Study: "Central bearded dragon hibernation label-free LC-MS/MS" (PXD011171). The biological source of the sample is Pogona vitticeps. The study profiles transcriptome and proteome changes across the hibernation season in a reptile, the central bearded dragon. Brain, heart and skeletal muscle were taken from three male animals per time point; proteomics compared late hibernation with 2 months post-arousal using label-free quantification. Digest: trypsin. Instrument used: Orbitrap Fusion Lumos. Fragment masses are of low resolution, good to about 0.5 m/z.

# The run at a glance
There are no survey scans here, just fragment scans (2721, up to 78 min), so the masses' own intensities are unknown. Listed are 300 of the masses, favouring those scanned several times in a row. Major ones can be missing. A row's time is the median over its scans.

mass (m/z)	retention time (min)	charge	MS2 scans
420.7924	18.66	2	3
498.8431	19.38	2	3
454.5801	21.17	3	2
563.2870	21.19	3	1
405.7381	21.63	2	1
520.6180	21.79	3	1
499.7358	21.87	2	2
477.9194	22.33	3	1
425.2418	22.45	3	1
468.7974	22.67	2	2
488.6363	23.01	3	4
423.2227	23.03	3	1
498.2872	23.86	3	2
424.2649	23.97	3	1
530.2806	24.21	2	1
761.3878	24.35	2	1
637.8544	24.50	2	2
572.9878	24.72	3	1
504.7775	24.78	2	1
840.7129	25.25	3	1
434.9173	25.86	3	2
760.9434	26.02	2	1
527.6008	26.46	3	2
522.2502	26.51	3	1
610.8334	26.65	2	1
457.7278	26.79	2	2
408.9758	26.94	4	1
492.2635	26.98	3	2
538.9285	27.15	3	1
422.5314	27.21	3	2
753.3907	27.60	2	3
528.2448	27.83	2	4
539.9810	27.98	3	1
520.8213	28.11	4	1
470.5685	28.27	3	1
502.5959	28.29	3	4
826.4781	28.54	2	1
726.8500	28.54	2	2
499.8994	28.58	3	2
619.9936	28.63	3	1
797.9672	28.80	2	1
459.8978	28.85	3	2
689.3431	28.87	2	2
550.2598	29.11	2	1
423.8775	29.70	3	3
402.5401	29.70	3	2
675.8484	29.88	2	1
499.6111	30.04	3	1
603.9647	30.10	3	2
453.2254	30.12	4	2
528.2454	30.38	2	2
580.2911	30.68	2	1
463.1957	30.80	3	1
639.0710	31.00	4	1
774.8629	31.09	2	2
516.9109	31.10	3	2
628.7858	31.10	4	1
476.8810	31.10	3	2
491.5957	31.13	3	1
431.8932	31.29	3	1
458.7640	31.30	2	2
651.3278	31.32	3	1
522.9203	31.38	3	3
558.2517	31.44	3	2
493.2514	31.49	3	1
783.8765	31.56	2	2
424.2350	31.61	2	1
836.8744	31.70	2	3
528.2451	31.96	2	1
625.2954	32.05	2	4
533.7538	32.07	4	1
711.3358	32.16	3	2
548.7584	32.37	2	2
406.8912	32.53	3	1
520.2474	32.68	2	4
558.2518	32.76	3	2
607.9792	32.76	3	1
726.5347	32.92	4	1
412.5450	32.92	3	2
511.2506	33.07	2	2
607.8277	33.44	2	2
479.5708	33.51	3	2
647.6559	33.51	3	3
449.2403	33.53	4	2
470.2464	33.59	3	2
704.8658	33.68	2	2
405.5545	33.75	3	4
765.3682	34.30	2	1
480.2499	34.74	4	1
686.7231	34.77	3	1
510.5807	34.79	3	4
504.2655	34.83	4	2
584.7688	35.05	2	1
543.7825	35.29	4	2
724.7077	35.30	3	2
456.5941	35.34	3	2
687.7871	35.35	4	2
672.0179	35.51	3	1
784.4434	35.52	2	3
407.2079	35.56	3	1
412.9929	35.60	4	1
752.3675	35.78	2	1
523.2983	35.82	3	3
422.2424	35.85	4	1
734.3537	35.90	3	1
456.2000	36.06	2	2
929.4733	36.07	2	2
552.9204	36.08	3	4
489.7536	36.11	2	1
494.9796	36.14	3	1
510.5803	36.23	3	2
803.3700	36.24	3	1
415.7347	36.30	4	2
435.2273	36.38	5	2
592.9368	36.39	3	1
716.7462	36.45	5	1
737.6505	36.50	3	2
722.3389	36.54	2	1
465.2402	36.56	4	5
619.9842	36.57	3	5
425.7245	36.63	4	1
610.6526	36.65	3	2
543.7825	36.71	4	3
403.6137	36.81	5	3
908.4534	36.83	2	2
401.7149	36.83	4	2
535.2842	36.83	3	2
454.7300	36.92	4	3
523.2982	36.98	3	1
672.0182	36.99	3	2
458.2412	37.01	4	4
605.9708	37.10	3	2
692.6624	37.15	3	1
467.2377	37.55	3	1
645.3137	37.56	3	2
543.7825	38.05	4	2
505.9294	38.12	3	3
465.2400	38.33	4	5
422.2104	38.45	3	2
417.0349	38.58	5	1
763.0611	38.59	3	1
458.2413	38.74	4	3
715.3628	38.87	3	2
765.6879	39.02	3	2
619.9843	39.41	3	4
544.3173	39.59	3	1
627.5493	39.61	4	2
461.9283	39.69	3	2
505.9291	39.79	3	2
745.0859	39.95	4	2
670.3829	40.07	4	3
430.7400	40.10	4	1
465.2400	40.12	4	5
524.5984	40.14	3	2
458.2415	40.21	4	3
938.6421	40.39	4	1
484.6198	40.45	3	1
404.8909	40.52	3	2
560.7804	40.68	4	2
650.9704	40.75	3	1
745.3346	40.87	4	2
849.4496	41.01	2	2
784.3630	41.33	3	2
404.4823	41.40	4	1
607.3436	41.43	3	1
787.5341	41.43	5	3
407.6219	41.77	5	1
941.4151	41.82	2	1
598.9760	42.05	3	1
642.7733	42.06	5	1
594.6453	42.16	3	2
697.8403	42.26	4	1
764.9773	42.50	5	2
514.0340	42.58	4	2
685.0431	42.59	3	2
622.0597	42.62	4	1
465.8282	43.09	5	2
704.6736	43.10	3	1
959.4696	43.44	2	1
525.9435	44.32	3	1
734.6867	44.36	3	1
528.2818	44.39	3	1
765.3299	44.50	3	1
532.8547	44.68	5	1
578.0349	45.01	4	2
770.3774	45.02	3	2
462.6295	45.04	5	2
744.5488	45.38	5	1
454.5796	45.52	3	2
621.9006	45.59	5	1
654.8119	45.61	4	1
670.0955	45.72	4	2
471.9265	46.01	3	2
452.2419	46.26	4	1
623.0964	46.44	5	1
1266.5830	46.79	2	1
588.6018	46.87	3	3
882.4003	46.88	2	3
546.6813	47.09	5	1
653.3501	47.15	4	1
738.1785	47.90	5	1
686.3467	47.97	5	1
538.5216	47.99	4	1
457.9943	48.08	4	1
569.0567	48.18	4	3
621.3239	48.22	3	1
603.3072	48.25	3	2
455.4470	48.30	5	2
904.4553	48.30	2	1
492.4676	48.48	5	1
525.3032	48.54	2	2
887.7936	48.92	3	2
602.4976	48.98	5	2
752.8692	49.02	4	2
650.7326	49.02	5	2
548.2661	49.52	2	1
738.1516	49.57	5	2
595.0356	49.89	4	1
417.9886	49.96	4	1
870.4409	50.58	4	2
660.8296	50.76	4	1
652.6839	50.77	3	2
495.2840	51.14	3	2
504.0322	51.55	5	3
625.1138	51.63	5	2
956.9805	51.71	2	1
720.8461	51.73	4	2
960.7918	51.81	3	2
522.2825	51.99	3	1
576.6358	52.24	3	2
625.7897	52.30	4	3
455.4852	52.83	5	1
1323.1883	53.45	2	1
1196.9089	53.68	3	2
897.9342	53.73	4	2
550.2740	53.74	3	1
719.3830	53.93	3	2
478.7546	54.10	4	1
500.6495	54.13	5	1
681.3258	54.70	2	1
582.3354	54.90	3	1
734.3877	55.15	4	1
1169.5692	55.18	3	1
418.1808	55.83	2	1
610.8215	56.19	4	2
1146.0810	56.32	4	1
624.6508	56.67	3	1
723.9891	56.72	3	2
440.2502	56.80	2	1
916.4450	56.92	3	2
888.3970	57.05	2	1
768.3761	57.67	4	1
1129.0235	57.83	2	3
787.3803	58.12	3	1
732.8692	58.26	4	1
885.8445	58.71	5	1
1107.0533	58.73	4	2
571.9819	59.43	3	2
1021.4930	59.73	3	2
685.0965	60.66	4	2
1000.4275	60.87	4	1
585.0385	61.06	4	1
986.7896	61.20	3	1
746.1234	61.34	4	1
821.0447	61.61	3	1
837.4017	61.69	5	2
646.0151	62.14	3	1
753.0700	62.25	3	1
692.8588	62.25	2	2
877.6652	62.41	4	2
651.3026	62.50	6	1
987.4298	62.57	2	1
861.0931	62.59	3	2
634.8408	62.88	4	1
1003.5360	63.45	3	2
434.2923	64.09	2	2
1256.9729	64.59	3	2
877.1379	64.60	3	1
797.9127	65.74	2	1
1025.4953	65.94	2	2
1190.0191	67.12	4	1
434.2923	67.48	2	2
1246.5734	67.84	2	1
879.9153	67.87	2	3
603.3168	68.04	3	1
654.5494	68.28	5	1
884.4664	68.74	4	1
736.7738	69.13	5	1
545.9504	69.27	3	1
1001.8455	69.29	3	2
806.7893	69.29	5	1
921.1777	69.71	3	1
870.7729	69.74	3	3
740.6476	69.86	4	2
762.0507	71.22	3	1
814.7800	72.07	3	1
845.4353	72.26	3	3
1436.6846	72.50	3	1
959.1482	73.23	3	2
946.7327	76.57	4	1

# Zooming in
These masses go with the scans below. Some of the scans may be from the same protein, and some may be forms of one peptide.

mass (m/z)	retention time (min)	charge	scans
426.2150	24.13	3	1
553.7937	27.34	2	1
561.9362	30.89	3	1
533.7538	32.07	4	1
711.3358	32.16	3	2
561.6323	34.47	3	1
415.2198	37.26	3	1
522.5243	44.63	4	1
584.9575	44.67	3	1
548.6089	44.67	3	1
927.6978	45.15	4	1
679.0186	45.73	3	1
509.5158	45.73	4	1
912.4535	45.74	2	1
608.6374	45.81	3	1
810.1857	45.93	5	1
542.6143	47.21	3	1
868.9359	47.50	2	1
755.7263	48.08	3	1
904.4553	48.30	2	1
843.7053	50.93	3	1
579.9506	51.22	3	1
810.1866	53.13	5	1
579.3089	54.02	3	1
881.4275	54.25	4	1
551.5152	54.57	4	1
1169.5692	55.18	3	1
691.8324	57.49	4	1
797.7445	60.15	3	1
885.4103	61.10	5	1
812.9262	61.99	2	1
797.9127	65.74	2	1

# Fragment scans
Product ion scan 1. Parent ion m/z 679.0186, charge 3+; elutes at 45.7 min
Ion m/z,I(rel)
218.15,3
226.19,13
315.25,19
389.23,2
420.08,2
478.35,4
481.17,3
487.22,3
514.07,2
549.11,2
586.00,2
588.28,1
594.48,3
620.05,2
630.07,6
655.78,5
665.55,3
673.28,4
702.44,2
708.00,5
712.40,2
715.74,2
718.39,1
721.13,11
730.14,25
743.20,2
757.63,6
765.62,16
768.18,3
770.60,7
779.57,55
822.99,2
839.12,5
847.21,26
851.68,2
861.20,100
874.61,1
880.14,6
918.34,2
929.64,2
Marked peaks:
| m/z | ion |
|---|---|
| 218.15 | y2+ |
| 315.25 | y3+ |
| 478.35 | y4+ |
| 839.12 | y15++ |
| 630.07 | b11++ |
| 730.14 | b13++ |
| 779.57 | b14++ |
| 861.20 | b15++ |
| 721.13 | b13-H2O++ |
| 770.60 | b14-H2O++ |
| 673.28 | precursor-H2O+++ |
Best hit: ARMRPPEGYEAVTVYPKA
Confidence: confident, 99%

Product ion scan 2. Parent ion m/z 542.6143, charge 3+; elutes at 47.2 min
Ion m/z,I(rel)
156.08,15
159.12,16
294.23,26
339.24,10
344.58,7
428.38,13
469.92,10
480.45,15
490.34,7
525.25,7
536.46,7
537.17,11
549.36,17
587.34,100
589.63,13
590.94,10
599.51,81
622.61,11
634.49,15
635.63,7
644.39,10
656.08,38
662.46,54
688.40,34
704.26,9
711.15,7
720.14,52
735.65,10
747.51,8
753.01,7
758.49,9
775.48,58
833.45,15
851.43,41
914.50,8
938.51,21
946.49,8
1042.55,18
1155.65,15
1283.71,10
Marked peaks:
| m/z | ion |
|---|---|
| 490.34 | y4+ |
| 587.34 | y5+ |
| 294.23 | y5++ |
| 688.40 | y6+ |
| 344.58 | y6++ |
| 851.43 | y7+ |
| 339.24 | b3+ |
| 549.36 | b5+ |
| 662.46 | b6+ |
| 775.48 | b7+ |
| 938.51 | b8+ |
| 469.92 | b8++ |
| 833.45 | y7-H2O+ |
| 946.49 | y8-H2O+ |
| 758.49 | b7-NH3+ |
| 634.49 | a6+ |
| 644.39 | y11++ or b6-H2O+ |
Best hit: NSHPLIIYTPEREG
Confidence: confident, 99%

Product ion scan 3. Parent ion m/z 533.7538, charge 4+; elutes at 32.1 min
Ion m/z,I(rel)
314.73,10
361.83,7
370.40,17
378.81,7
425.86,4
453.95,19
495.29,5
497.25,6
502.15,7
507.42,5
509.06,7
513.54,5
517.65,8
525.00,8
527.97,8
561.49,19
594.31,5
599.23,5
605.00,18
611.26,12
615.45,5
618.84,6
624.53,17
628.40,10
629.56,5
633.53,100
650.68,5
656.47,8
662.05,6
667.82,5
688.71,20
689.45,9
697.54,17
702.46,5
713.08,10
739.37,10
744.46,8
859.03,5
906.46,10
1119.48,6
Marked peaks:
| m/z | ion |
|---|---|
| 906.46 | y8+ |
| 561.49 | y10++ |
| 633.53 | y12++ |
| 697.54 | y13++ |
| 497.25 | b4+ |
| 611.26 | b5+ |
| 739.37 | b6+ |
| 370.40 | b6++ |
| 594.31 | b5-NH3+ |
| 453.95 | y8++ or b8-H2O++ |
| 605.00 | y11++ or b11-H2O++ |
Best hit: MLHDNQQGSSQPRQSGSFK
Confidence: confident, 99%

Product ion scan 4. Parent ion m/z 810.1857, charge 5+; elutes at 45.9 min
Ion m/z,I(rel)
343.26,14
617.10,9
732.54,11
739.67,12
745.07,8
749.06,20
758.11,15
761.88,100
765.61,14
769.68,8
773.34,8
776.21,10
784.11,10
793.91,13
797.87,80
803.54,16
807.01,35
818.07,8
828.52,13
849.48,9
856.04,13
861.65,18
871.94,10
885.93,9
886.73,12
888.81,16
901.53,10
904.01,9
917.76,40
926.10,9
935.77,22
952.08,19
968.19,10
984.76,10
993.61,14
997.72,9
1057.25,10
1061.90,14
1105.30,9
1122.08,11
Marked peaks:
| m/z | ion |
|---|---|
| 343.26 | y6++ |
| 861.65 | y15++ |
| 917.76 | y16++ |
| 1105.30 | y19++ |
| 993.61 | b18++ |
| 776.21 | b21+++ |
Best hit: MLHDNQQGSSQPRQSGSFKVLQDM[+15.9949]VSEESDGRPVTR
Confidence: fairly confident, 90%

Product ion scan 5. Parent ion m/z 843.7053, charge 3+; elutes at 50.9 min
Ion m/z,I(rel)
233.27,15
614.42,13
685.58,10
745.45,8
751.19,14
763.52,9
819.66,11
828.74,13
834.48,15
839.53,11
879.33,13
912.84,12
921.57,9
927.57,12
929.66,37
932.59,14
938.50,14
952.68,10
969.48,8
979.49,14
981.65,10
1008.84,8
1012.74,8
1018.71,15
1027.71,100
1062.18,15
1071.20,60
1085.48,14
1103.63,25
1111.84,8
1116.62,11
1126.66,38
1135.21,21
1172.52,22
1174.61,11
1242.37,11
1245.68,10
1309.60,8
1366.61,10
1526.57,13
Marked peaks:
| m/z | ion |
|---|---|
| 938.50 | y7+ |
| 1085.48 | y8+ |
| 1172.52 | y9+ |
| 1309.60 | y10+ |
| 1366.61 | y11+ |
| 1526.57 | y12+ |
| 828.74 | y13++ |
| 879.33 | y14++ |
| 929.66 | y15++ |
| 1027.71 | y17++ |
| 685.58 | y17+++ |
| 1071.20 | y18++ |
| 1135.21 | y19++ |
| 1062.18 | y18-H2O++ |
| 233.27 | a2+ |
| 745.45 | a7+ |
Best hit: LFQSPVTTEC[+57.0215]GHSFC[+57.0215]QDC[+57.0215]LSR
Confidence: confident, 99%

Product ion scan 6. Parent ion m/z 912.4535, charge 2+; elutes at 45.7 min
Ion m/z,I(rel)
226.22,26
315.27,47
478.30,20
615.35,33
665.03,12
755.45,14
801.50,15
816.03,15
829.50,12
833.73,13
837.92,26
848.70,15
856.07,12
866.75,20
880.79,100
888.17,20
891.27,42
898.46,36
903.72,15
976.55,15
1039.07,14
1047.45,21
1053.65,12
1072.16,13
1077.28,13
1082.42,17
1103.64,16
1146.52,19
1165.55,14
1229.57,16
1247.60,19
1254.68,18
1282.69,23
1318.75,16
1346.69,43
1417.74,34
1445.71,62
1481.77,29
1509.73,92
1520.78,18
Against scan 1, the neutral mass is about 211.14 Da lighter. Shared peaks include that scan's y3+ and y4+. Shifted by that mass, divided by the ion's charge: scan 1's b15++ to 755.45 (b13++ here).
Marked peaks:
| m/z | ion |
|---|---|
| 315.27 | y3+ |
| 478.30 | y4+ |
| 848.70 | y8+ |
| 1520.78 | y14+ |
| 976.55 | b8+ |
| 1047.45 | b9+ |
| 1146.52 | b10+ |
| 1247.60 | b11+ |
| 1346.69 | b12+ |
| 1509.73 | b13+ |
| 755.45 | b13++ |
| 829.50 | b7-H2O+ |
| 1229.57 | b11-H2O+ |
| 615.35 | b11-H2O++ |
| 1481.77 | a13+ |
| 903.72 | precursor-H2O++ |
Best hit: M[+15.9949]RPPEGYEAVTVYPKA
Confidence: fairly confident, 90%

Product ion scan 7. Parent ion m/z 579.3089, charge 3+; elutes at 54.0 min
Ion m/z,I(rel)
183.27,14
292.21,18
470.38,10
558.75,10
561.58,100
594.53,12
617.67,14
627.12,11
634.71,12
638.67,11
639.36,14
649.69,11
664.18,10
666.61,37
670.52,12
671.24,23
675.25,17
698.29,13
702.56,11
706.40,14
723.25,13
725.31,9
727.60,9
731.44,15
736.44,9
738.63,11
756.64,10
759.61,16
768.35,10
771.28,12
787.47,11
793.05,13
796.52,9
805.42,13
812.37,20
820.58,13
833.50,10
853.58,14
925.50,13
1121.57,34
Marked peaks:
| m/z | ion |
|---|---|
| 675.25 | y6+ |
| 812.37 | y7+ |
| 925.50 | y8+ |
| 1121.57 | y10+ |
| 561.58 | y10++ |
| 666.61 | y12++ |
| 723.25 | y13++ |
| 292.21 | b3+ |
Best hit: AGYIPIPVIHEGAENR
Confidence: fairly confident, 90%

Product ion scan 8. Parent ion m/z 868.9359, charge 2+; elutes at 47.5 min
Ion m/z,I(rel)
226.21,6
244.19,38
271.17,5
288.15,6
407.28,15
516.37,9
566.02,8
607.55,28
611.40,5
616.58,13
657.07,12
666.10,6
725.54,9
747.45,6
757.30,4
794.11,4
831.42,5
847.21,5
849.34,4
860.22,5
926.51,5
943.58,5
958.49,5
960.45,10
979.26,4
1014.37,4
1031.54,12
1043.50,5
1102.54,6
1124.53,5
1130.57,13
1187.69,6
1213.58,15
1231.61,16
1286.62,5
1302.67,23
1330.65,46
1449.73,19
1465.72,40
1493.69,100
Marked peaks:
| m/z | ion |
|---|---|
| 244.19 | y2+ |
| 407.28 | y3+ |
| 1449.73 | y13+ |
| 725.54 | y13++ |
| 288.15 | b2+ |
| 611.40 | b5+ |
| 831.42 | b7+ |
| 960.45 | b8+ |
| 1031.54 | b9+ |
| 516.37 | b9++ |
| 1130.57 | b10+ |
| 1231.61 | b11+ |
| 616.58 | b11++ |
| 1330.65 | b12+ |
| 1493.69 | b13+ |
| 747.45 | b13++ |
| 226.21 | y2-H2O+ |
| 271.17 | b2-NH3+ |
| 1014.37 | b9-NH3+ |
| 1213.58 | b11-H2O+ |
| 657.07 | b12-H2O++ |
| 1102.54 | a10+ |
| 1302.67 | a12+ |
| 1465.72 | a13+ |
| 607.55 | y5+ or b11-H2O++ |
Best hit: MRPPEGYEAVTVYPK
Confidence: confident, 99%

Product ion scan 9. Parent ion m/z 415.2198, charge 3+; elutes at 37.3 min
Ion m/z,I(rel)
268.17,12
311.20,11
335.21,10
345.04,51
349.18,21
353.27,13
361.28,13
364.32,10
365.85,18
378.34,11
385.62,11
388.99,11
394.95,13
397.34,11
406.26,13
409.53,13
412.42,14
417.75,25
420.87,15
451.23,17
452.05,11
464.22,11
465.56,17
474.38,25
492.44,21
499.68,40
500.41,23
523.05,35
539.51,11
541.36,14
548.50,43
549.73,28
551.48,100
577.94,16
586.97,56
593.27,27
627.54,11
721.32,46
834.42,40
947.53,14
Marked peaks:
| m/z | ion |
|---|---|
| 335.21 | y2+ |
| 464.22 | y3+ |
| 593.27 | y4+ |
| 721.32 | y5+ |
| 361.28 | y5++ |
| 834.42 | y6+ |
| 417.75 | y6++ |
| 947.53 | y7+ |
| 474.38 | y7++ |
| 523.05 | y8++ |
| 349.18 | y8+++ |
| 551.48 | y9++ |
| 586.97 | y10++ |
| 577.94 | y10-H2O++ |
| 409.53 | precursor-H2O+++ |
Best hit: AAGPLLKEEC[+57.0215]R
Confidence: confident, 99%

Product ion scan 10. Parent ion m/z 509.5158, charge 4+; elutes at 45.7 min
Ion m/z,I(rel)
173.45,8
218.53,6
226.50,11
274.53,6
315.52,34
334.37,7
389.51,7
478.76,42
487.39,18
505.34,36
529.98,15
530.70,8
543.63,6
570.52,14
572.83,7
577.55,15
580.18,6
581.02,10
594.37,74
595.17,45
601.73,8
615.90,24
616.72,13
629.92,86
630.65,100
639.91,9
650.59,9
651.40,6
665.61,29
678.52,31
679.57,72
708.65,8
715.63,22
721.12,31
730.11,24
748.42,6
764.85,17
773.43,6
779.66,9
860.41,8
Same neutral mass as scan 1, in a different charge state and at about the same time. Recurring here: that scan's b11++, b13++, b14++, y2+, y3+ and y4+.
Marked peaks:
| m/z | ion |
|---|---|
| 218.53 | y2+ |
| 315.52 | y3+ |
| 478.76 | y4+ |
| 577.55 | y5+ |
| 678.52 | y6+ |
| 389.51 | y7++ |
| 529.98 | b9++ |
| 594.37 | b10++ |
| 629.92 | b11++ |
| 679.57 | b12++ |
| 730.11 | b13++ |
| 779.66 | b14++ |
| 721.12 | b13-H2O++ |
| 487.39 | b13+++ or a4+ |
| 505.34 | precursor-H2O++++ |
Best hit: ARMRPPEGYEAVTVYPKA
Confidence: confident, 99%

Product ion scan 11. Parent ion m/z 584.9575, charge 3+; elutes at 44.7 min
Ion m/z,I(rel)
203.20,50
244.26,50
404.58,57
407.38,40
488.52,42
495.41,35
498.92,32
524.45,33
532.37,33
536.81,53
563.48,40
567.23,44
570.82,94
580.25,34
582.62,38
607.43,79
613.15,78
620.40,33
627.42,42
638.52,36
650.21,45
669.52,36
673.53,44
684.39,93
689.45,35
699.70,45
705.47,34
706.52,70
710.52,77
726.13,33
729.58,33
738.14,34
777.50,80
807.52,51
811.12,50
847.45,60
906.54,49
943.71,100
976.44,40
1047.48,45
Compared with scan 8, the neutral mass is about 15.99 Da heavier. Recurring here: scan 8's y2+ and y3+. Shifted by that mass, divided by the ion's charge: scan 8's b5+ to 627.42, b7+ to 847.45, b8+ to 976.44, b9+ to 1047.48, b9++ to 524.45.
Marked peaks:
| m/z | ion |
|---|---|
| 244.26 | y2+ |
| 407.38 | y3+ |
| 607.43 | y5+ |
| 706.52 | y6+ |
| 777.50 | y7+ |
| 906.54 | y8+ |
| 627.42 | b5+ |
| 684.39 | b6+ |
| 847.45 | b7+ |
| 976.44 | b8+ |
| 1047.48 | b9+ |
| 524.45 | b9++ |
Best hit: M[+15.9949]RPPEGYEAVTVYPK
Confidence: confident, 99%

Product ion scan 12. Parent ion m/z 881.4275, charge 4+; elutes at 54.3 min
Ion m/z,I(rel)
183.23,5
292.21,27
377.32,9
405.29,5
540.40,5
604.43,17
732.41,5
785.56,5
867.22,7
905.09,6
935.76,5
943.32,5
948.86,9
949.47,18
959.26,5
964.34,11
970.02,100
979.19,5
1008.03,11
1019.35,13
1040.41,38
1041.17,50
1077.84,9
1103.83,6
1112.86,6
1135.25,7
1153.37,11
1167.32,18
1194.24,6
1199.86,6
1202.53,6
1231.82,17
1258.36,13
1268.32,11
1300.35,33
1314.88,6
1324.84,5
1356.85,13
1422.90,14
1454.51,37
Marked peaks:
| m/z | ion |
|---|---|
| 604.43 | y5+ |
| 732.41 | y6+ |
| 1202.53 | y10+ |
| 1167.32 | y20++ |
| 1231.82 | y21++ |
| 1300.35 | y22++ |
| 867.22 | y22+++ |
| 1356.85 | y23++ |
| 905.09 | y23+++ |
| 1454.51 | y25++ |
| 970.02 | y25+++ |
| 1008.03 | y26+++ |
| 1040.41 | y27+++ |
| 1077.84 | y28+++ |
| 292.21 | b3+ |
| 405.29 | b4+ |
| 1314.88 | b24++ |
| 964.34 | y25-H2O+++ |
| 1019.35 | b28-H2O+++ |
| 377.32 | a4+ |
Best hit: AGYIPIPVIHEGAENRQQPSYYSGYQPGM[+15.9949]QR
Confidence: fairly confident, 90%

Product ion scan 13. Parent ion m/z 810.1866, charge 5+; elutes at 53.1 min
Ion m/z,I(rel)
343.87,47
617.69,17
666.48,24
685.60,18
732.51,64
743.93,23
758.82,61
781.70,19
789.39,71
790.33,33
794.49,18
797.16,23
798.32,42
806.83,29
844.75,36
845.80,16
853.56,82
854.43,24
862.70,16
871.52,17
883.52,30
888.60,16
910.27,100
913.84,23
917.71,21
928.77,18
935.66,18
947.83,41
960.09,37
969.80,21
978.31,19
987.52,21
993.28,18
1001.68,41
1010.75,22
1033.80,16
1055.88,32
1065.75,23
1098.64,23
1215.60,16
Marked peaks:
| m/z | ion |
|---|---|
| 685.60 | y6+ |
| 666.48 | y12++ |
| 789.39 | y14++ |
| 853.56 | y15++ |
| 910.27 | y16++ |
| 1055.88 | y29+++ |
| 883.52 | b7+ |
| 1001.68 | b18++ |
| 1065.75 | b19++ |
| 743.93 | b20+++ |
| 781.70 | b21+++ |
| 862.70 | b23+++ |
| 1215.60 | y11-NH3+ |
| 806.83 | precursor-H2O^5 |
Best hit: M[+15.9949]LHDNQQGSSQPRQSGSFKVLQDMVSEESDGRPVTR
Confidence: fairly confident, 85%
Also possible: something unlisted [doubtful, 15%]

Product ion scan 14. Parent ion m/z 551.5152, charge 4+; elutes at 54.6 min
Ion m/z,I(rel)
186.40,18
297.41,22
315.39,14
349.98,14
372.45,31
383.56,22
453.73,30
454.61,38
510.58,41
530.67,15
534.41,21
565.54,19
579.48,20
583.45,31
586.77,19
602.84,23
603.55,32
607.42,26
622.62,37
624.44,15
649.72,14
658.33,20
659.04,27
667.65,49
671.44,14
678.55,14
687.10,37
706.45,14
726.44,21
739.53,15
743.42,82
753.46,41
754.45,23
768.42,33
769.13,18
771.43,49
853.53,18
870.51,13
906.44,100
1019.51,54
Marked peaks:
| m/z | ion |
|---|---|
| 583.45 | y5+ |
| 743.42 | y6+ |
| 372.45 | y6++ |
| 906.44 | y7+ |
| 453.73 | y7++ |
| 1019.51 | y8+ |
| 510.58 | y8++ |
| 383.56 | y9+++ |
| 602.84 | y10++ |
| 667.65 | y11++ |
| 624.44 | b5+ |
| 771.43 | b6+ |
| 870.51 | b7+ |
| 726.44 | y6-NH3+ |
| 565.54 | y9-H2O++ |
| 607.42 | b5-NH3+ |
| 753.46 | b6-H2O+ |
| 853.53 | b7-NH3+ |
| 649.72 | b11++ or y16+++ |
Best hit: QKGYFFVEGQLYC[+57.0215]EAHAR
Confidence: confident, 99%

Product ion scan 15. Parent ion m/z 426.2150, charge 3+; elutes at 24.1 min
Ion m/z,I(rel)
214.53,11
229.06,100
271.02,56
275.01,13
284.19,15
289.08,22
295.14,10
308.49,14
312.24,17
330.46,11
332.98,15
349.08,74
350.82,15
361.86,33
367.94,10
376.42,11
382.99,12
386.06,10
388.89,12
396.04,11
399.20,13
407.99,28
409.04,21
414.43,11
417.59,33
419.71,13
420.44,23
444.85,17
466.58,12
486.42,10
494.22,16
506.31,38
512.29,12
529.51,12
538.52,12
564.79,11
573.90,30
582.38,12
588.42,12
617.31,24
Marked peaks:
| m/z | ion |
|---|---|
| 275.01 | y2+ |
| 361.86 | y3+ |
| 506.31 | y5+ |
| 538.52 | y10++ |
| 582.38 | y11++ |
| 386.06 | b7++ |
Best hit: ISHSSMQGSSKK
Confidence: confident, 99%

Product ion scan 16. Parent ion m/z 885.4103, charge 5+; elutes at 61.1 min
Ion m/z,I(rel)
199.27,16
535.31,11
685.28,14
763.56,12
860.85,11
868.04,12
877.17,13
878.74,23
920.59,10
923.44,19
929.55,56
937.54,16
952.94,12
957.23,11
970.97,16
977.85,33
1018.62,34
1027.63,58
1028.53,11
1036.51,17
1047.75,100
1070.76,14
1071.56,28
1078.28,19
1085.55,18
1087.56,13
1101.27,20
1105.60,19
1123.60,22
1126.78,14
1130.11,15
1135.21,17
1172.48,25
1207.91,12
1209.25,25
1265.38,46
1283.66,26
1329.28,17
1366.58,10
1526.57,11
Compared with scan 5, the neutral mass is about 1893.92 Da heavier. Recurring here: that scan's y8+, y9+, y11+, y12+, y15++, y17++ and y19++.
Marked peaks:
| m/z | ion |
|---|---|
| 535.31 | y4+ |
| 1085.55 | y8+ |
| 1172.48 | y9+ |
| 1366.58 | y11+ |
| 1526.57 | y12+ |
| 929.55 | y15++ |
| 1027.63 | y17++ |
| 1135.21 | y19++ |
| 1265.38 | y21++ |
| 1329.28 | y22++ |
| 977.85 | y24+++ |
| 1047.75 | y26+++ |
| 1130.11 | y28+++ |
| 923.44 | b8+ |
| 1036.51 | b9+ |
| 1123.60 | b10+ |
| 1078.28 | b18++ |
| 1018.62 | b9-H2O+ |
| 1105.60 | b10-H2O+ |
| 199.27 | a2+ |
| 1283.66 | b11+ or b22++ |
Best hit: LIQGMHQDLSC[+57.0215]PIC[+57.0215]LKLFQSPVTTEC[+57.0215]GHSFC[+57.0215]QDC[+57.0215]LSR
Confidence: fairly confident, 90%

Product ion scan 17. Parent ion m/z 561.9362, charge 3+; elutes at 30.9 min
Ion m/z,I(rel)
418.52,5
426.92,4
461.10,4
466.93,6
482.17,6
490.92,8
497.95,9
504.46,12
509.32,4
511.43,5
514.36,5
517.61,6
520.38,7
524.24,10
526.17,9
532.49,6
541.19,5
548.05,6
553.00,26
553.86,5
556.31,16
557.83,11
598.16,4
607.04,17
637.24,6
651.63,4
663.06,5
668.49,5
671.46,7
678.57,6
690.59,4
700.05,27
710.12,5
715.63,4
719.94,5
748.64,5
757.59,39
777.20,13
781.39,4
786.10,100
Marked peaks:
| m/z | ion |
|---|---|
| 520.38 | y4+ |
| 607.04 | y10++ |
| 700.05 | y12++ |
| 757.59 | y13++ |
| 786.10 | y14++ |
| 556.31 | precursor-H2O+++ |
Best hit: LGDGESRTNFSHHAR
Confidence: confident, 99%

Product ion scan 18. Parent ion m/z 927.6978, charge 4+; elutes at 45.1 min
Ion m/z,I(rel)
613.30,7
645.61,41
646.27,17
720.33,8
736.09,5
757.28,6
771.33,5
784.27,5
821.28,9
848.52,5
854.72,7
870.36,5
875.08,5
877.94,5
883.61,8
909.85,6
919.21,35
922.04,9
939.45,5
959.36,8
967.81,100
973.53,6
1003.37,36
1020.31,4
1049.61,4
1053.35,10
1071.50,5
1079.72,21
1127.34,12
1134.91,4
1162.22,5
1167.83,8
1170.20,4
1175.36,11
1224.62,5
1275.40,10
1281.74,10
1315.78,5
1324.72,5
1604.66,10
Marked peaks:
| m/z | ion |
|---|---|
| 736.09 | y12++ |
| 771.33 | y13++ |
| 821.28 | y14++ |
| 919.21 | y16++ |
| 967.81 | y17++ |
| 645.61 | y17+++ |
| 1003.37 | y18++ |
| 1170.20 | y32+++ |
| 757.28 | b8+ |
| 1604.66 | b15+ |
| 1127.34 | y31+++ or b11-NH3+ |
Best hit: VTEPSATAEEEDDDDVAPPVVAPRPDHTKSIYTR
Confidence: fairly confident, 90%

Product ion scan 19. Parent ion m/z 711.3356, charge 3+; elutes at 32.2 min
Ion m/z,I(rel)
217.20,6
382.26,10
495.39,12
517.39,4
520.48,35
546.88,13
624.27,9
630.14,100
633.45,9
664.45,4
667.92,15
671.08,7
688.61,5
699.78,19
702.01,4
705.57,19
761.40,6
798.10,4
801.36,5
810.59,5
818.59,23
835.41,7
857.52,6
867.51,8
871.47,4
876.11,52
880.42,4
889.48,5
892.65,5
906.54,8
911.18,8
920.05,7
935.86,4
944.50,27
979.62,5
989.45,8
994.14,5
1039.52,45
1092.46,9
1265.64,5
Marked peaks:
| m/z | ion |
|---|---|
| 906.54 | y8+ |
| 1265.64 | y12+ |
| 633.45 | y12++ |
| 761.40 | y14++ |
| 818.59 | y15++ |
| 876.11 | y16++ |
| 944.50 | y17++ |
| 630.14 | y17+++ |
| 667.92 | y18+++ |
| 382.26 | b3+ |
| 920.05 | b17++ |
| 889.48 | y8-NH3+ |
| 688.61 | y13-H2O++ |
| 911.18 | b17-H2O++ |
| 217.20 | a2+ |
| 624.27 | y12-H2O++ or y17-H2O+++ |
| 705.57 | precursor-H2O+++ |
Best hit: MLHDNQQGSSQPRQSGSFK
Confidence: confident, 99%

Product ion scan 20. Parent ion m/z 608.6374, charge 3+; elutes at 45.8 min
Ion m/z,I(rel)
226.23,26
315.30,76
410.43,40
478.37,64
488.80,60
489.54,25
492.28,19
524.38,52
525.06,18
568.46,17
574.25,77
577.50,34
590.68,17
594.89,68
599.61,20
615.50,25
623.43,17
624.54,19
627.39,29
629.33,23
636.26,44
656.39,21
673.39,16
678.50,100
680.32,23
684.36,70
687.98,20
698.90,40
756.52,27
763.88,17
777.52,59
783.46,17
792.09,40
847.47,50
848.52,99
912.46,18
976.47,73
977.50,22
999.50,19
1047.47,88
The same neutral mass as scan 6, in a different charge state and at about the same time. Shared peaks include scan 6's b8+, b9+, y3+, y4+ and y8+.
Marked peaks:
| m/z | ion |
|---|---|
| 315.30 | y3+ |
| 478.37 | y4+ |
| 577.50 | y5+ |
| 678.50 | y6+ |
| 777.52 | y7+ |
| 848.52 | y8+ |
| 489.54 | y9++ |
| 599.61 | y11++ |
| 627.39 | b5+ |
| 684.36 | b6+ |
| 847.47 | b7+ |
| 976.47 | b8+ |
| 488.80 | b8++ |
| 1047.47 | b9+ |
| 524.38 | b9++ |
| 574.25 | b10++ |
| 624.54 | b11++ |
| 615.50 | b11-H2O++ |
| 656.39 | a6+ |
| 977.50 | b8+ isotope |
Best hit: M[+15.9949]RPPEGYEAVTVYPKA
Confidence: confident, 99%

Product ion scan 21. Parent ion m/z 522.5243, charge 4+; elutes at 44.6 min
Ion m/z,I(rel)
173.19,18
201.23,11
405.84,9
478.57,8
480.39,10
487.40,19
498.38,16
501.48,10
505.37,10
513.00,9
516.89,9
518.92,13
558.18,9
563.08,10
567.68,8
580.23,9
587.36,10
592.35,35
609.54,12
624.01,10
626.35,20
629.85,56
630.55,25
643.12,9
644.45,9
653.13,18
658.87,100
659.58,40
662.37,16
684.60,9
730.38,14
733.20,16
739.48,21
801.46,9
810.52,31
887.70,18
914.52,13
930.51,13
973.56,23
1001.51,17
Marked peaks:
| m/z | ion |
|---|---|
| 498.38 | y4+ |
| 626.35 | y5+ |
| 739.48 | y6+ |
| 810.52 | y7+ |
| 405.84 | y7++ |
| 973.56 | y8+ |
| 487.40 | y8++ |
| 580.23 | y10++ |
| 644.45 | y11++ |
| 563.08 | y14+++ |
| 887.70 | y15++ |
| 592.35 | y15+++ |
| 629.85 | y16+++ |
| 658.87 | y17+++ |
| 201.23 | b2+ |
| 630.55 | b11-H2O++ |
| 173.19 | a2+ |
Best hit: LSISRENQDAYAIKSYTK
Confidence: confident, 99%

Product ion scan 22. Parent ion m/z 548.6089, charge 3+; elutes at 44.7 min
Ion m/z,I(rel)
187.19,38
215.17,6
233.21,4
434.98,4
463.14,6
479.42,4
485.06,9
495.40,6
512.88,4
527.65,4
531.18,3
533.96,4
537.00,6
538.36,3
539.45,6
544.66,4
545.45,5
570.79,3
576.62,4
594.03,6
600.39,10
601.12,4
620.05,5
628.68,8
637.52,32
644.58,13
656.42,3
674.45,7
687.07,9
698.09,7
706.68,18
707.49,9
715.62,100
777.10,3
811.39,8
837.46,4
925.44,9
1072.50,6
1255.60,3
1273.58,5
Marked peaks:
| m/z | ion |
|---|---|
| 674.45 | y5+ |
| 811.39 | y6+ |
| 925.44 | y7+ |
| 463.14 | y7++ |
| 1072.50 | y8+ |
| 537.00 | y8++ |
| 594.03 | y9++ |
| 1273.58 | y10+ |
| 637.52 | y10++ |
| 687.07 | y11++ |
| 715.62 | y12++ |
| 215.17 | b2+ |
| 656.42 | y5-H2O+ |
| 1255.60 | y10-H2O+ |
| 187.19 | a2+ |
| 628.68 | y10-H2O++ or y10-NH3++ |
| 706.68 | y12-H2O++ or y12-NH3++ |
Best hit: TIGVSNFNHEQIER
Confidence: confident, 99%

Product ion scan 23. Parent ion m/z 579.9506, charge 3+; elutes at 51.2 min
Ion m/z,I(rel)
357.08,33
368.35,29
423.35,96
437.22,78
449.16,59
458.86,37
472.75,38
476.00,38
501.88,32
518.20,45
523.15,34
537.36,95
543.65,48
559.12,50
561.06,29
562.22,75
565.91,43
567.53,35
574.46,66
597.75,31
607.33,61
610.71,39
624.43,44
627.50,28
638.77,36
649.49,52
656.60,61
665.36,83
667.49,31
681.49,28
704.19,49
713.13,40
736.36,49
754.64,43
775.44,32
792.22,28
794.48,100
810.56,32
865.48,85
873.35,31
Marked peaks:
| m/z | ion |
|---|---|
| 518.20 | y4+ |
| 665.36 | y5+ |
| 794.48 | y6+ |
| 865.48 | y7+ |
| 501.88 | y8++ |
| 775.44 | y12++ |
| 607.33 | b5+ |
| 736.36 | b6+ |
| 873.35 | b7+ |
| 437.22 | b7++ |
| 472.75 | b8++ |
| 537.36 | b9++ |
| 610.71 | b10++ |
| 667.49 | b11++ |
Best hit: TSFRDEHAEFLVMR
Confidence: confident, 99%

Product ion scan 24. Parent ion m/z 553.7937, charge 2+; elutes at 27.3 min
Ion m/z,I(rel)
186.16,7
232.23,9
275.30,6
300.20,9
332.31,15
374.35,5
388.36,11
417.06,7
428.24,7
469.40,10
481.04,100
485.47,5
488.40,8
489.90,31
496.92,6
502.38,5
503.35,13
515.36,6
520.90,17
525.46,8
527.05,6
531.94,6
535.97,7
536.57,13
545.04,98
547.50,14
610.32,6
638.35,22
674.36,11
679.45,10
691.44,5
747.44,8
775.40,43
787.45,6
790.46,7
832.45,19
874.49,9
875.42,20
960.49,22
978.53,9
Marked peaks: none made
Best hit: unassigned

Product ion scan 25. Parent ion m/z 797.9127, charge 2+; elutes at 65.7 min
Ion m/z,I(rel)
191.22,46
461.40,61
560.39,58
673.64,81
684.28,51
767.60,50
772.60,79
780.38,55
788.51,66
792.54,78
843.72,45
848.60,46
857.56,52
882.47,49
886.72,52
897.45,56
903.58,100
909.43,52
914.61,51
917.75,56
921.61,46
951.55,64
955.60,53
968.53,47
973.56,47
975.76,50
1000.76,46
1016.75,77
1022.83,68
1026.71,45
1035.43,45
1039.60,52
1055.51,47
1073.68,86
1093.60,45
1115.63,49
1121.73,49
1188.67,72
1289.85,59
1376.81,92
Marked peaks:
| m/z | ion |
|---|---|
| 461.40 | y5+ |
| 560.39 | y6+ |
| 673.64 | y7+ |
| 772.60 | y8+ |
| 903.58 | y9+ |
| 1016.75 | y10+ |
| 1073.68 | y11+ |
| 1188.67 | y12+ |
| 1289.85 | y13+ |
| 1376.81 | y14+ |
| 1035.43 | b10+ |
| 191.22 | a2+ |
Best hit: SMSTDGLMVLVGAKSV
Confidence: confident, 99%

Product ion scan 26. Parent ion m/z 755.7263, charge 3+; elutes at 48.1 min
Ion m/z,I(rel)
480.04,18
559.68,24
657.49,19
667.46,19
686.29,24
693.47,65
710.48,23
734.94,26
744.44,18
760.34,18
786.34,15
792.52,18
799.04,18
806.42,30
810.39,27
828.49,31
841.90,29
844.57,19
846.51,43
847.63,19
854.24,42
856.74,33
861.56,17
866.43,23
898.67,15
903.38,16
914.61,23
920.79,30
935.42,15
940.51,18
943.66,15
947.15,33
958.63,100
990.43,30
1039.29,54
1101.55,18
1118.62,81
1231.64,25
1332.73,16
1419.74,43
Marked peaks:
| m/z | ion |
|---|---|
| 861.56 | y8+ |
| 958.63 | y9+ |
| 480.04 | y9++ |
| 1118.62 | y10+ |
| 1231.64 | y11+ |
| 1332.73 | y12+ |
| 1419.74 | y13+ |
| 710.48 | y13++ |
| 810.39 | y15++ |
| 854.24 | y16++ |
| 903.38 | y17++ |
| 947.15 | y18++ |
| 990.43 | y19++ |
| 1039.29 | y20++ |
| 693.47 | y20+++ |
| 846.51 | b9+ |
| 844.57 | y8-NH3+ |
| 940.51 | y9-H2O+ |
| 1101.55 | y10-NH3+ |
| 828.49 | b9-H2O+ |
| 744.44 | b15-H2O++ |
| 760.34 | y7+ or y14++ |
| 847.63 | b9+ isotope |
Best hit: STPSSVSTVSTIC[+57.0215]PTELKAATK
Confidence: confident, 99%

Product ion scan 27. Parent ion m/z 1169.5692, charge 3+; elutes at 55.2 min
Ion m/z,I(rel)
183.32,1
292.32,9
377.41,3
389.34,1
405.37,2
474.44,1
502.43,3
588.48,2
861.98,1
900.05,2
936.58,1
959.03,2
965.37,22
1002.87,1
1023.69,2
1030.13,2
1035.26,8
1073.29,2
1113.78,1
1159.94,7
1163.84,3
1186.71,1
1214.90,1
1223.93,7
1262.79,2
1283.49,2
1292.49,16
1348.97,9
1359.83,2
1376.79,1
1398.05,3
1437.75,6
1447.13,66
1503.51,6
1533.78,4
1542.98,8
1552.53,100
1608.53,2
Against scan 12, this peptide measures about 16.00 Da lighter. The peaks in common include that scan's b3+ and b4+. Shifted by that mass, divided by the ion's charge: that scan's y5+ to 588.48, y10+ to 1186.71, y21++ to 1223.93, y22++ to 1292.49, y23++ to 1348.97.
Marked peaks:
| m/z | ion |
|---|---|
| 588.48 | y5+ |
| 936.58 | y8+ |
| 1186.71 | y10+ |
| 1533.78 | y13+ |
| 1223.93 | y21++ |
| 1292.49 | y22++ |
| 1348.97 | y23++ |
| 1447.13 | y25++ |
| 1503.51 | y26++ |
| 1035.26 | y27+++ |
| 292.32 | b3+ |
| 405.37 | b4+ |
| 502.43 | b5+ |
| 1437.75 | y25-H2O++ |
| 1542.98 | y27-H2O++ |
| 377.41 | a4+ |
| 1163.84 | precursor-H2O+++ |
Best hit: AGYIPIPVIHEGAENRQQPSYYSGYQPGMQR
Confidence: fairly confident, 90%

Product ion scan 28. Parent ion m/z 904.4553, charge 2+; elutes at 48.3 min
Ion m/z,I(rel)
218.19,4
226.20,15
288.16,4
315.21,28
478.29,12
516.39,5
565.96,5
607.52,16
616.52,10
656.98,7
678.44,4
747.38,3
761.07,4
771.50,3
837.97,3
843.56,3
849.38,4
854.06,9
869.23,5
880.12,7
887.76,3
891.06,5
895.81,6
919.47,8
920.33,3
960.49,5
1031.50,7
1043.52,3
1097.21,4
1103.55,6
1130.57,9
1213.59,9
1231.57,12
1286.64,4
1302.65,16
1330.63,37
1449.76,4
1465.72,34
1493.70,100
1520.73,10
Compared with scan 20, the neutral mass is about 15.99 Da lighter. Shared peaks include that scan's y3+, y4+ and y6+. Moved by the same mass, divided by the ion's charge: that scan's b9+ to 1031.50, b9++ to 516.39, b10++ to 565.96, b11++ to 616.52.
Marked peaks:
| m/z | ion |
|---|---|
| 218.19 | y2+ |
| 315.21 | y3+ |
| 478.29 | y4+ |
| 678.44 | y6+ |
| 1520.73 | y14+ |
| 761.07 | y14++ |
| 288.16 | b2+ |
| 1031.50 | b9+ |
| 516.39 | b9++ |
| 1130.57 | b10+ |
| 565.96 | b10++ |
| 1231.57 | b11+ |
| 616.52 | b11++ |
| 1330.63 | b12+ |
| 1493.70 | b13+ |
| 747.38 | b13++ |
| 1213.59 | b11-H2O+ |
| 607.52 | b11-H2O++ |
| 1302.65 | a12+ |
| 1465.72 | a13+ |
Best hit: MRPPEGYEAVTVYPKA
Confidence: confident, 99%

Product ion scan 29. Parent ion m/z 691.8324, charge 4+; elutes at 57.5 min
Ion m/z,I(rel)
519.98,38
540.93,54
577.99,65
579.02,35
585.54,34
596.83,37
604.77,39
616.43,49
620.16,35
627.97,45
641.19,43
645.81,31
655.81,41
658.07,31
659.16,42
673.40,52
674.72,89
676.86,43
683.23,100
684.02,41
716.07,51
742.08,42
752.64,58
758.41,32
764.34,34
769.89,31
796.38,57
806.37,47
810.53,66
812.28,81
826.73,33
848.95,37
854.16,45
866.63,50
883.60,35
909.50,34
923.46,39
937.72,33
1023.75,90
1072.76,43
Marked peaks:
| m/z | ion |
|---|---|
| 683.23 | y5+ |
| 796.38 | y6+ |
| 909.50 | y7+ |
| 742.08 | y12++ |
| 810.53 | y13++ |
| 923.46 | y15++ |
| 1023.75 | y17++ |
| 620.16 | b5+ |
Best hit: TTEC[+57.0215]QVAELIHQDDSKILYC[+57.0215]NAR
Confidence: confident, 99%

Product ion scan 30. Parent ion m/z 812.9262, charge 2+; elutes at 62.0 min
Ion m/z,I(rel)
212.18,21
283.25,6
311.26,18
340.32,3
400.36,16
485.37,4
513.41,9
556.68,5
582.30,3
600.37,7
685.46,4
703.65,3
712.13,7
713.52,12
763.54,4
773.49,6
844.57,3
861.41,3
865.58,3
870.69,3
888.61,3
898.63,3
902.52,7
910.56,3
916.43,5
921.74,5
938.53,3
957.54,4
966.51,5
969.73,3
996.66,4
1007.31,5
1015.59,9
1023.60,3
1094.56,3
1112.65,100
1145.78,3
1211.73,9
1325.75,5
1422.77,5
Marked peaks:
| m/z | ion |
|---|---|
| 400.36 | y4+ |
| 513.41 | y5+ |
| 773.49 | y7+ |
| 902.52 | y8+ |
| 1015.59 | y9+ |
| 1112.65 | y10+ |
| 1211.73 | y11+ |
| 1325.75 | y12+ |
| 1422.77 | y13+ |
| 712.13 | y13++ |
| 966.51 | b9-NH3+ |
| 485.37 | a5+ |
| 582.30 | a6+ |
Best hit: MAPNVPLEMELPGVK
Confidence: confident, 99%

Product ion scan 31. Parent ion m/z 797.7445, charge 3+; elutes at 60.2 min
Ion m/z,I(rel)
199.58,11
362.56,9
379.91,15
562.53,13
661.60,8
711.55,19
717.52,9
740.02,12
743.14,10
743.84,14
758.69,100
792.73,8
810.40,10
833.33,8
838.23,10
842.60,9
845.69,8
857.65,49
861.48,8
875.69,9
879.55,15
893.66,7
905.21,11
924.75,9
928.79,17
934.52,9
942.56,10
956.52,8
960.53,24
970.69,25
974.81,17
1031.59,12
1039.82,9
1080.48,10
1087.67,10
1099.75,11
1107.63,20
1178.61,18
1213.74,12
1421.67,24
Marked peaks:
| m/z | ion |
|---|---|
| 562.53 | y5+ |
| 661.60 | y6+ |
| 758.69 | y7+ |
| 379.91 | y7++ |
| 857.65 | y8+ |
| 970.69 | y9+ |
| 1099.75 | y10+ |
| 1213.74 | y11+ |
| 838.23 | y16++ |
| 717.52 | b6+ |
| 861.48 | b8+ |
| 960.53 | b9+ |
| 1107.63 | b10+ |
| 1178.61 | b11+ |
| 1421.67 | b13+ |
| 711.55 | b13++ |
| 942.56 | b9-H2O+ |
| 833.33 | a8+ |
Best hit: SKEAWDSGVFANEIVPVTVSQK
Confidence: confident, 99%

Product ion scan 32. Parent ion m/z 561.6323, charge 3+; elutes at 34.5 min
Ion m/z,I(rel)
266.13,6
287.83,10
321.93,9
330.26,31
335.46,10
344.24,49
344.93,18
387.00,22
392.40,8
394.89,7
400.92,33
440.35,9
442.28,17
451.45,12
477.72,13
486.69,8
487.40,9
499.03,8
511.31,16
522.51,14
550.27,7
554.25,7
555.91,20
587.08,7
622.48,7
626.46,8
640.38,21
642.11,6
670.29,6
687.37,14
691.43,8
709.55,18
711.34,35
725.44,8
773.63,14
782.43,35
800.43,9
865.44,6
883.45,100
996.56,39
Marked peaks:
| m/z | ion |
|---|---|
| 440.35 | y3+ |
| 511.31 | y4+ |
| 640.38 | y5+ |
| 711.34 | y6+ |
| 782.43 | y7+ |
| 883.45 | y8+ |
| 996.56 | y9+ |
| 499.03 | y9++ |
| 709.55 | y13++ |
| 773.63 | y14++ |
| 266.13 | b2+ |
| 287.83 | b5++ |
| 687.37 | b6+ |
| 344.24 | b6++ |
| 800.43 | b7+ |
| 400.92 | b7++ |
| 451.45 | b8++ |
| 486.69 | b9++ |
| 522.51 | b10++ |
| 587.08 | b11++ |
| 865.44 | y8-H2O+ |
| 670.29 | b6-NH3+ |
| 477.72 | b9-H2O++ |
Best hit: HKGHNIITAAEAHQR
Confidence: confident, 99%

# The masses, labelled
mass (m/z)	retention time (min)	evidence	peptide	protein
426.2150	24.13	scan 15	ISHSSMQGSSKK	LMNA
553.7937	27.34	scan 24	unlabelled	-
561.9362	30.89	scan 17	LGDGESRTNFSHHAR	LMNA
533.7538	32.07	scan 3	MLHDNQQGSSQPRQSGSFK	PDLIM3
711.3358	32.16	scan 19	MLHDNQQGSSQPRQSGSFK	PDLIM3
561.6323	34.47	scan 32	HKGHNIITAAEAHQR	TRIM72
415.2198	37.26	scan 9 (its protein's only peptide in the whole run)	AAGPLLKEEC[+57.0215]R	MACROD1 (rests on one peptide)
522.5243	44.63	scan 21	LSISRENQDAYAIKSYTK	ACAT1
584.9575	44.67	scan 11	M[+15.9949]RPPEGYEAVTVYPK	PDLIM3
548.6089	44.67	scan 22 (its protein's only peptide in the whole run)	TIGVSNFNHEQIER	AKR1B1 (rests on one peptide)
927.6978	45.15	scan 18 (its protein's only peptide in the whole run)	VTEPSATAEEEDDDDVAPPVVAPRPDHTKSIYTR	PAK2 (rests on one peptide)
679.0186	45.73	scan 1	ARMRPPEGYEAVTVYPKA	PDLIM3
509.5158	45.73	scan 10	ARMRPPEGYEAVTVYPKA	PDLIM3
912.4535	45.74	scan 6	M[+15.9949]RPPEGYEAVTVYPKA	PDLIM3
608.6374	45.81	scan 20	M[+15.9949]RPPEGYEAVTVYPKA	PDLIM3
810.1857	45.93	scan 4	MLHDNQQGSSQPRQSGSFKVLQDM[+15.9949]VSEESDGRPVTR	PDLIM3
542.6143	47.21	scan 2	NSHPLIIYTPEREG	TRIM72
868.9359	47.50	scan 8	MRPPEGYEAVTVYPK	PDLIM3
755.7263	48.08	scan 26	STPSSVSTVSTIC[+57.0215]PTELKAATK	PDLIM3
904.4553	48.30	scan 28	MRPPEGYEAVTVYPKA	PDLIM3
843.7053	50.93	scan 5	LFQSPVTTEC[+57.0215]GHSFC[+57.0215]QDC[+57.0215]LSR	TRIM72
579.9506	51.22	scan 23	TSFRDEHAEFLVMR	exo-alpha-sialidase (A0ABM5FVW9)
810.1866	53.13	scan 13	M[+15.9949]LHDNQQGSSQPRQSGSFKVLQDMVSEESDGRPVTR	PDLIM3
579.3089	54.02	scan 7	AGYIPIPVIHEGAENR	BAG3
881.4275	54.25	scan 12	AGYIPIPVIHEGAENRQQPSYYSGYQPGM[+15.9949]QR	BAG3
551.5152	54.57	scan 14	QKGYFFVEGQLYC[+57.0215]EAHAR	PDLIM3
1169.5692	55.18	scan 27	AGYIPIPVIHEGAENRQQPSYYSGYQPGMQR	BAG3
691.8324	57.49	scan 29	TTEC[+57.0215]QVAELIHQDDSKILYC[+57.0215]NAR	exo-alpha-sialidase (A0ABM5FVW9)
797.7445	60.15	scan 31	SKEAWDSGVFANEIVPVTVSQK	ACAT1
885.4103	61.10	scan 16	LIQGMHQDLSC[+57.0215]PIC[+57.0215]LKLFQSPVTTEC[+57.0215]GHSFC[+57.0215]QDC[+57.0215]LSR	TRIM72
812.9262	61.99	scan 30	MAPNVPLEMELPGVK	PDLIM3
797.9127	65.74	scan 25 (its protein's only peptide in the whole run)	SMSTDGLMVLVGAKSV	Citrate synthase (A0A6J0SWI3) (rests on one peptide)

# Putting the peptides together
- Scans 1, 3, 4, 6, 8, 10, 11, 13, 14, 19, 20, 26, 28 and 30: 8 peptides of PDZ and LIM domain protein 3 (PDLIM3, A0A6J0UD35). These scans cover residues 148-184, 236-271 and 328-363 of its 363 residues.
- Scans 2, 5, 16 and 32: 4 peptides of Tripartite motif-containing protein 72 (TRIM72, A0A6J0UQD9). These scans cover residues 8-44, 117-131 and 465-478 of its 478 residues.
- Scans 7, 12 and 27: 2 peptides of BAG family molecular chaperone regulator 3 (BAG3, A0A6J0T4C0). These scans cover residues 91-121 of its 558 residues.
- Scans 15 and 17: 2 peptides of Lamin isoform X1 (LMNA, A0ABM5F3T8). These scans cover residues 483-494 and 497-511 of its 740 residues.
- Scans 21 and 31: 2 peptides of acetyl-CoA C-acetyltransferase (ACAT1, A0A6J0UHU2). These scans cover residues 193-232 of its 416 residues.
- Scans 23 and 29: 2 peptides of exo-alpha-sialidase (LOC110078166, A0ABM5FVW9). These scans cover residues 64-77 and 241-263 of its 427 residues.